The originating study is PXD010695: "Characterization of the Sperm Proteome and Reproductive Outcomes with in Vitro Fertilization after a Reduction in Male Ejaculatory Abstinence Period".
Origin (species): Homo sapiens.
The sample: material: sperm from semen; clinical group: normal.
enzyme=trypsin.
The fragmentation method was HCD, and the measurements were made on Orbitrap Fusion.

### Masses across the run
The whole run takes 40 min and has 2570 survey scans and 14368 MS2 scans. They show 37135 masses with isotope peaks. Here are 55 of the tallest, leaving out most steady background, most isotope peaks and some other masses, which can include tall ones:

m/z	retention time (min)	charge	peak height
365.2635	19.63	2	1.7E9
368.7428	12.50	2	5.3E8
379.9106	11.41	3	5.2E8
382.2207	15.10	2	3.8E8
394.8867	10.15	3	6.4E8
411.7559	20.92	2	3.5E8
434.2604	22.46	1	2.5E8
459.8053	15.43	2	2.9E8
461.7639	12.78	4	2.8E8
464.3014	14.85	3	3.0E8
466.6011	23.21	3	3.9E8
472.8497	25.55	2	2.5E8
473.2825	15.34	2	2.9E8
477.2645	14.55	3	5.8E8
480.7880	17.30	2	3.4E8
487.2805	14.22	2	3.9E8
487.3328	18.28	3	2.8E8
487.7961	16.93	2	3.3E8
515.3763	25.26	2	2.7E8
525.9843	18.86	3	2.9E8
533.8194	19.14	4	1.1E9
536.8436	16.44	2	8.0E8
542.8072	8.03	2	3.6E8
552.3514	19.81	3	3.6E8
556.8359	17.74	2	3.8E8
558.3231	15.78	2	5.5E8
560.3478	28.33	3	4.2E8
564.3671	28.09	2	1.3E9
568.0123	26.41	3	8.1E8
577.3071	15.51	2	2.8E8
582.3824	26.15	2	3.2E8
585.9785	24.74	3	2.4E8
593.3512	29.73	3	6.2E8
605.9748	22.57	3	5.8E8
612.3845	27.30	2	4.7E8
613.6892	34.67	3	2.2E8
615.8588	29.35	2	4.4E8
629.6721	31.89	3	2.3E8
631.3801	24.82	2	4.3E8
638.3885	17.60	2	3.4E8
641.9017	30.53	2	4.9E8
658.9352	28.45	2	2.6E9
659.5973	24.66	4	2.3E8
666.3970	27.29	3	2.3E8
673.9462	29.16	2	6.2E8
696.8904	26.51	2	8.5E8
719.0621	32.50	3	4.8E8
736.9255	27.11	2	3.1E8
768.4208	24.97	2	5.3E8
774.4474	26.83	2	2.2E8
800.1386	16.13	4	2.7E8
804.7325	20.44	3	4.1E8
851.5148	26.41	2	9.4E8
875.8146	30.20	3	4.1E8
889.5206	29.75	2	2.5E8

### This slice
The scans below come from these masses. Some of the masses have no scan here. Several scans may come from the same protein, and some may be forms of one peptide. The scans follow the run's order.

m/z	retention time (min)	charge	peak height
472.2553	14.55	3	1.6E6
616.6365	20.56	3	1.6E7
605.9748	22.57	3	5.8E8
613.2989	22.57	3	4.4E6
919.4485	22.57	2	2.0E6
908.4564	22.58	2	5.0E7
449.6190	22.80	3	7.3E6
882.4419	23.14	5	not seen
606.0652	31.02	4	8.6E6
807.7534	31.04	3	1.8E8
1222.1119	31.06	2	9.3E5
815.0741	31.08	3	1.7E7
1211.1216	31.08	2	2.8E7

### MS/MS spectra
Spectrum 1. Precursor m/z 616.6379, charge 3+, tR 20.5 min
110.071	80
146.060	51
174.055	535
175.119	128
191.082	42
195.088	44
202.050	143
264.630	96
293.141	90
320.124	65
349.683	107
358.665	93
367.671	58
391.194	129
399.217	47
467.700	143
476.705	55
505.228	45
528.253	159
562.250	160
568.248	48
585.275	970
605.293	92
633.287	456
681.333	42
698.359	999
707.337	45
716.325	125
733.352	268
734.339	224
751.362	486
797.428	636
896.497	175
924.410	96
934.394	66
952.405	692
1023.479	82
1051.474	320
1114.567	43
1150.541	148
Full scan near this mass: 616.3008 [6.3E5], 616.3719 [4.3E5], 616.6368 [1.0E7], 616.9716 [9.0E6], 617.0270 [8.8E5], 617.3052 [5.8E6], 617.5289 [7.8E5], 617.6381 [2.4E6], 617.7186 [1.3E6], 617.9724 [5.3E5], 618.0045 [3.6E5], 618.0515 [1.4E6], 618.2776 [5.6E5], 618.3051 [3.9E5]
Matched peaks:
110.07  H immonium
175.12  y(1)
195.09  internal-GH
264.63  y(4)++
293.14  y(5)++
320.12  internal-TW(+31.99)
349.68  y(6)++
391.19  y(3)
399.22  y(7)++
505.23  b(2)
528.25  y(4)
562.25  b(3)
568.25  y(5)-NH3
585.28  y(5)
605.29  a(4)
633.29  b(4)
681.33  y(6)-NH3
698.36  y(6)
716.33  b(5)-H2O
734.34  b(5)
797.43  y(7)
896.50  y(8)
924.41  a(6)
934.39  b(6)-H2O
952.41  b(6)
1023.48  a(7)
1051.47  b(7)
1114.57  y(9)
1150.54  b(8)
Rank 1: (+229.16)-DC(+57.02)GATW(+31.99)VVLGHSER
Assignment confidence: 90%
Protein: Triosephosphate isomerase (TPI1, P60174)

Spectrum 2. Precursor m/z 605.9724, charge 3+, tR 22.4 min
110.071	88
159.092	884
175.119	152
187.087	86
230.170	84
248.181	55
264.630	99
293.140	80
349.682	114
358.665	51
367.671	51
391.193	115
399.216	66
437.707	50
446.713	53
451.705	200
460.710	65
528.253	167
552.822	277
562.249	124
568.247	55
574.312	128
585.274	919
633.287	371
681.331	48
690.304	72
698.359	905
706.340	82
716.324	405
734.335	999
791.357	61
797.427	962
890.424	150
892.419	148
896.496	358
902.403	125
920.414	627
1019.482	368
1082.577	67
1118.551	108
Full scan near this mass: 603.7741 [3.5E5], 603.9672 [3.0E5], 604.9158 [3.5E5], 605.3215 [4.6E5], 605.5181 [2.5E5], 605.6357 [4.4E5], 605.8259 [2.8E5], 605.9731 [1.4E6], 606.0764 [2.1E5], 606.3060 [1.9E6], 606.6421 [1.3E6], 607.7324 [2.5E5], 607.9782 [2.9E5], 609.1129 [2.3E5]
Compared with scan 1, this peptide measures about 32.00 Da lighter. The peaks in common include scan 1's y(4)++, y(5), y(5)++, y(6), y(6)++, y(7), y(7)++ and y(8). Moved by the same mass: scan 1's b(6) to 920.41, b(7) to 1019.48, b(8) to 1118.55, y(9) to 1082.58.
Matched peaks:
110.07  H immonium
159.09  W immonium
175.12  y(1)
230.17  whole tag
264.63  y(4)++
293.14  y(5)++
349.68  y(6)++
391.19  y(3)
399.22  y(7)++
528.25  y(4)
562.25  b(3)
568.25  y(5)-NH3
585.27  y(5)
633.29  b(4)
681.33  y(6)-NH3
698.36  y(6)
706.34  a(5)
716.32  b(5)-H2O
734.34  b(5)
797.43  y(7)
892.42  a(6)
896.50  y(8)
902.40  b(6)-H2O
920.41  b(6)
1019.48  b(7)
1082.58  y(9)
1118.55  b(8)
Rank 1: (+229.16)-DC(+57.02)GATWVVLGHSER
Assignment confidence: 99%
Protein: Triosephosphate isomerase (TPI1, P60174)

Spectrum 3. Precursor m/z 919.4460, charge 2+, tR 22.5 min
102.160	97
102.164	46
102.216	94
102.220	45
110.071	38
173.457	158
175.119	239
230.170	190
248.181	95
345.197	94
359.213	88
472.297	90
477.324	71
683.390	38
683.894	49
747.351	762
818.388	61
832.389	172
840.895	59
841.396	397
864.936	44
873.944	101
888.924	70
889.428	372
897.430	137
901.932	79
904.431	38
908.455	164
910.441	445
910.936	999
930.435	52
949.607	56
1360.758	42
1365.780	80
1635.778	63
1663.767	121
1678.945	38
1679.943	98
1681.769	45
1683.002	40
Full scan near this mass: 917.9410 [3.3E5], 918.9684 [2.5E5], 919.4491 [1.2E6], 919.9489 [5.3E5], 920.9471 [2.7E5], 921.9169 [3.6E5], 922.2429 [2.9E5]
Matched peaks: no ion series assigned
Rank 1: not identified

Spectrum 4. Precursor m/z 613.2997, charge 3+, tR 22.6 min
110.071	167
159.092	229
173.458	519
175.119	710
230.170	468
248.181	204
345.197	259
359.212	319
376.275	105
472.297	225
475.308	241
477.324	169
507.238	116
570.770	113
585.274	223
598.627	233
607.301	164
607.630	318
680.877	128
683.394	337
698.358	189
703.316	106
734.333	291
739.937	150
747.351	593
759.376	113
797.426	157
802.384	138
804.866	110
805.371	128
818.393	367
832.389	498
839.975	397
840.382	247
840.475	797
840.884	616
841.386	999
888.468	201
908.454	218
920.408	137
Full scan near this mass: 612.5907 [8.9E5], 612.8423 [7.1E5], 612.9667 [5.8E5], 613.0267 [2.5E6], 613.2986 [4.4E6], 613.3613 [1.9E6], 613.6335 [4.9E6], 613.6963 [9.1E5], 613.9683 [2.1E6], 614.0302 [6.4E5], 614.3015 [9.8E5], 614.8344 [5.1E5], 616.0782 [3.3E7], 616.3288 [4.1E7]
Matched peaks: no ion series assigned
Rank 1: no confident match

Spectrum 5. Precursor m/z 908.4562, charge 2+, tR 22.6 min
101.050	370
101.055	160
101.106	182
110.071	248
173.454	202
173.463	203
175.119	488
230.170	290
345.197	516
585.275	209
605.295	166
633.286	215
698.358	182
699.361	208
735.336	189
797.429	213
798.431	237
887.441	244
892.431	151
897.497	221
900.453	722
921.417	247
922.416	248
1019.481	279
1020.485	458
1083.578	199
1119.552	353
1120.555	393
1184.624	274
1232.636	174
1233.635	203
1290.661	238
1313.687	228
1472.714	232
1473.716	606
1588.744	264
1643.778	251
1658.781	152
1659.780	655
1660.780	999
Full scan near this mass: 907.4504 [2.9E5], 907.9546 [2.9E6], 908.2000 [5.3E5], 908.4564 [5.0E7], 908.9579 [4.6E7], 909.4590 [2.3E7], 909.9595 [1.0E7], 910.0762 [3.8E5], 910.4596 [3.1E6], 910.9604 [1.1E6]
The same neutral mass as scan 2, in a different charge state and at about the same time. Recurring here: scan 2's b(4), b(7), y(1), y(5), y(6) and y(7).
Matched peaks:
110.07  H immonium
175.12  y(1)
230.17  whole tag
345.20  b(1)
585.28  y(5)
605.30  a(4)
633.29  b(4)
698.36  y(6)
797.43  y(7)
1019.48  b(7)
Rank 1: (+229.16)-DC(+57.02)GATWVVLGHSER
Assignment confidence: 90%
Protein: Triosephosphate isomerase (TPI1, P60174)

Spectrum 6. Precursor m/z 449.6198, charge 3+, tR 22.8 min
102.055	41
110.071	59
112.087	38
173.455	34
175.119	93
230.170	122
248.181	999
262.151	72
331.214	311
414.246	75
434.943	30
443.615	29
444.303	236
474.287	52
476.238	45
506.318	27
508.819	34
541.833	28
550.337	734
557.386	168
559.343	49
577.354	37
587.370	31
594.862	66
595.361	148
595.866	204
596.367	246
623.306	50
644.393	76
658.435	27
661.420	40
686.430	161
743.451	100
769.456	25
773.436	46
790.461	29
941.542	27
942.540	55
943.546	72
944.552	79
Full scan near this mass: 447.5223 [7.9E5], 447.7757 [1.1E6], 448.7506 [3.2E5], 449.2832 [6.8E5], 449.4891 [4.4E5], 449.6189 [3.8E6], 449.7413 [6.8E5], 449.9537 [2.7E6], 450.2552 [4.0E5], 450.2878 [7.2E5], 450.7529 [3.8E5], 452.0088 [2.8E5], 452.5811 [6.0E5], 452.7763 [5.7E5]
Matched peaks:
102.06  E immonium
112.09  R-NH3 immonium
175.12  y(1)
230.17  whole tag
331.21  y(3)++
443.62  precursor-H2O+++
444.30  b(2)
557.39  b(3)
644.39  y(3)-NH3
658.44  a(4)
661.42  y(3)
686.43  b(4)
773.44  y(4)-NH3
790.46  y(4)
Rank 1: (+229.16)-LTLEK(+229.16)ER
Assignment confidence: 35%
Alternatives: (+229.16)-TLIEK(+229.16)ER - 25%
More than one peptide fits the precursor and some of the fragments.

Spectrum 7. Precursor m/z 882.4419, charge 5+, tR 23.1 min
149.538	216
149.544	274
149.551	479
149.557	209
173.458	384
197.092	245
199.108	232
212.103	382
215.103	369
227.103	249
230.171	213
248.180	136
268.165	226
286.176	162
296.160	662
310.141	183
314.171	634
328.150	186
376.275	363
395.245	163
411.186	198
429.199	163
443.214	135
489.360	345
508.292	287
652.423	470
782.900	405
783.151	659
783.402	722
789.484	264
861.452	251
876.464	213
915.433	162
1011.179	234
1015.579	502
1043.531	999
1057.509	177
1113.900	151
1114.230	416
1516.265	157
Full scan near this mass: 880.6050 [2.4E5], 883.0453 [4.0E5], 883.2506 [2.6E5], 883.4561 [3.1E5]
Matched peaks:
197.09  b(2)-H2O
199.11  internal-TP
212.10  internal-PN
215.10  b(2)
227.10  internal-EP
230.17  whole tag
286.18  a(3)
296.16  b(3)-H2O
310.14  internal-PET-H2O
314.17  b(3)
328.15  internal-PET
376.28  y(1)
395.25  y(4)++
429.20  internal-PETT
443.21  b(4)
489.36  y(2)
508.29  y(6)++
652.42  y(3)
789.48  y(4)
1011.18  y(22)+++
1015.58  y(6)
1043.53  y(23)+++
1113.90  y(25)+++
1114.23  y(25)+++ isotope
1516.27  y(22)++
Rank 1: (+42.01)-ATVEPETTPTPNPPTTEEEK(+229.16)TESNQEVANPEHYIK(+229.16)
Assignment confidence: 90%
Protein: Eukaryotic translation initiation factor 4E (EIF4E, P06730)

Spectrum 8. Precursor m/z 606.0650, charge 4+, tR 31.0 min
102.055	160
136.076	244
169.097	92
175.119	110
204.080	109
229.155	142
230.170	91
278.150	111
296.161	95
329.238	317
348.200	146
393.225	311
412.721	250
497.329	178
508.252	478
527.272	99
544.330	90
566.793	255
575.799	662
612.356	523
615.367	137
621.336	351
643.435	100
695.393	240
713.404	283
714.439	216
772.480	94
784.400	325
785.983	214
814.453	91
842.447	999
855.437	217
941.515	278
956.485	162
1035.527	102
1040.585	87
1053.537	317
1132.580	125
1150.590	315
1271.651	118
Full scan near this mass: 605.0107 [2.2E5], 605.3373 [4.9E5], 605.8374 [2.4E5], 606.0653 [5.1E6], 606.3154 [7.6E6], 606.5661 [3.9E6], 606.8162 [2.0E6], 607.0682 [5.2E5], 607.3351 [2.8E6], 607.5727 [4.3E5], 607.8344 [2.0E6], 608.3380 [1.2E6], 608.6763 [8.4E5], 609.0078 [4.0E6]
Matched peaks:
102.06  E immonium
136.08  Y immonium
169.10  internal-PA
175.12  y(1)
230.17  whole tag
278.15  internal-PPT-H2O
296.16  internal-PPT
329.24  b(1)
393.23  y(3)
497.33  b(3)
508.25  y(4)
527.27  y(9)++
566.79  y(10)-H2O++
575.80  y(10)++
612.36  b(4)
621.34  y(5)
695.39  b(5)-H2O
713.40  b(5)
784.40  y(6)
814.45  a(6)
842.45  b(6)
855.44  y(7)
941.52  b(7)
956.49  y(8)
1035.53  y(9)-H2O
1040.59  b(8)
1053.54  y(9)
1132.58  y(10)-H2O
1150.59  y(10)
1271.65  b(10)
Rank 1: (+229.16)-VPADTEVVC(+57.02)APPTAYIDFAR
Assignment confidence: 99%
Protein: Triosephosphate isomerase (TPI1, P60174)

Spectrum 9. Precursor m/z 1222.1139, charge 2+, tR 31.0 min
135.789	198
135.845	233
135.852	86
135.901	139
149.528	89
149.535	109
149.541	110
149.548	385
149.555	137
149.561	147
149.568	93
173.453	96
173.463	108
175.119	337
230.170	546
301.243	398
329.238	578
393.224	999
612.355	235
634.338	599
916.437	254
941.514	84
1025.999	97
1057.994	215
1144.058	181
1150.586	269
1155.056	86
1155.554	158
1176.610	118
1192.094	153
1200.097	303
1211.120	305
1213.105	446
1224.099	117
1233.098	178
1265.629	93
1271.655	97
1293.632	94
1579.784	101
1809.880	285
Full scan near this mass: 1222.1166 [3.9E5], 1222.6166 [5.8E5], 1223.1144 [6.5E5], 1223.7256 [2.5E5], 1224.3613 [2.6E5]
Matched peaks:
175.12  y(1)
230.17  whole tag
301.24  a(1)
329.24  b(1)
393.22  y(3)
634.34  b(4)
1057.99  y(19)++
1150.59  y(10)
1213.11  precursor-H2O++
1265.63  a(10)
1293.63  b(10)
1579.78  y(14)
1809.88  y(16)
Rank 1: (+229.16)-VPADTEVVC(+57.02)APPTAYIDFAR plus a sodium ion in place of a proton (+21.982 Da), site not determined
Assignment confidence: 40%
Protein: Triosephosphate isomerase (TPI1, P60174), if the peptide is right

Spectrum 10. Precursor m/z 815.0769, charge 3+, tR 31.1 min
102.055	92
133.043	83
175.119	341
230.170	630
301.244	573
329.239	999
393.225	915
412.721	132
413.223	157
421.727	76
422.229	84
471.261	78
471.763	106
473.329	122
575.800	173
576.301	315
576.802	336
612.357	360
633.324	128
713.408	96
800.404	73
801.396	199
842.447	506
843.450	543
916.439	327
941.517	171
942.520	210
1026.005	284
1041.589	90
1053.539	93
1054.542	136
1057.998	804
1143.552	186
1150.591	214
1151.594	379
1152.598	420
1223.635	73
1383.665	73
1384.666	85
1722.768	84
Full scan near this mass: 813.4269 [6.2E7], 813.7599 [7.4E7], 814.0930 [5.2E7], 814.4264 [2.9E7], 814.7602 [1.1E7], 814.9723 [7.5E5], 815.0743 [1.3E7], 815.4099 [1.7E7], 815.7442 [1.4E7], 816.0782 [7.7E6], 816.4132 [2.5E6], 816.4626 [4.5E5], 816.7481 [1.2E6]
Matched peaks: no ion series assigned
Rank 1: no reliable match

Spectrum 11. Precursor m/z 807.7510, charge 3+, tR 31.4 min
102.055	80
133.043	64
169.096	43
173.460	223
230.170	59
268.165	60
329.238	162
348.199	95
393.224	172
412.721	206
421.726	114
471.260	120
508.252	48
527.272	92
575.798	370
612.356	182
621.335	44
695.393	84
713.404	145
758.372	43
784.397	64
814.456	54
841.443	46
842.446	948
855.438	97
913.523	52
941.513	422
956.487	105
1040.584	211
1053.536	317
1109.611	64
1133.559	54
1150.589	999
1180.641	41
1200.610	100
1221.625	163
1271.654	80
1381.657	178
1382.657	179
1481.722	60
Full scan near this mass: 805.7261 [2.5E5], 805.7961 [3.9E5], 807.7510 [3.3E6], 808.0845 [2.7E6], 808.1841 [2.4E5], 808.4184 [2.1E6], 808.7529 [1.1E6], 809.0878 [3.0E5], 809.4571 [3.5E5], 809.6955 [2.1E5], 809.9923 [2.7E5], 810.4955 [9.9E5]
Same neutral mass as scan 8, at another charge and at about the same time. The peaks in common include that scan's y(5), y(6), y(7), y(8), y(9), y(9)++, y(10) and y(10)++.
Matched peaks:
102.06  E immonium
133.04  C(cam) immonium
169.10  internal-PA
230.17  whole tag
329.24  b(1)
393.22  y(3)
508.25  y(4)
527.27  y(9)++
575.80  y(10)++
612.36  b(4)
621.34  y(5)
695.39  b(5)-H2O
713.40  b(5)
784.40  y(6)
814.46  a(6)
842.45  b(6)
855.44  y(7)
913.52  a(7)
941.51  b(7)
956.49  y(8)
1040.58  b(8)
1053.54  y(9)
1133.56  y(10)-NH3
1150.59  y(10)
1200.61  b(9)
1221.63  y(11)
1271.65  b(10)
1381.66  y(12)
1382.66  y(12) isotope
Rank 1: (+229.16)-VPADTEVVC(+57.02)APPTAYIDFAR
Assignment confidence: 99%
Protein: Triosephosphate isomerase (TPI1, P60174)

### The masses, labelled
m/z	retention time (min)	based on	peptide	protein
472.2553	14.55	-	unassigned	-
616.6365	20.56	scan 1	(+229.16)-DC(+57.02)GATW(+31.99)VVLGHSER	TPI1
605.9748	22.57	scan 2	(+229.16)-DC(+57.02)GATWVVLGHSER	TPI1
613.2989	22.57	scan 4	unassigned	-
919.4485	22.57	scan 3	unassigned	-
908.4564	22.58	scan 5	(+229.16)-DC(+57.02)GATWVVLGHSER	TPI1
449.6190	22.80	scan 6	(+229.16)-LTLEK(+229.16)ER (only a guess)	-
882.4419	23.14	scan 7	(+42.01)-ATVEPETTPTPNPPTTEEEK(+229.16)TESNQEVANPEHYIK(+229.16)	EIF4E
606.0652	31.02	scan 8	(+229.16)-VPADTEVVC(+57.02)APPTAYIDFAR	TPI1
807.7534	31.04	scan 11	(+229.16)-VPADTEVVC(+57.02)APPTAYIDFAR	TPI1
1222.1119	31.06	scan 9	(+229.16)-VPADTEVVC(+57.02)APPTAYIDFAR, carrying a sodium ion in place of a proton (+21.982 Da) at an undetermined site (only a guess)	TPI1, if the peptide is right
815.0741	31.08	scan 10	unassigned	-
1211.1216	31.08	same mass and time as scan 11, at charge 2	(+229.16)-VPADTEVVC(+57.02)APPTAYIDFAR	TPI1

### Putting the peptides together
- Scans 1, 2, 5, 8 and 11: 2 peptides of Triosephosphate isomerase (TPI1, P60174). These scans cover residues 34-53 and 86-99 of its 249 residues. Scan 9 may belong here too.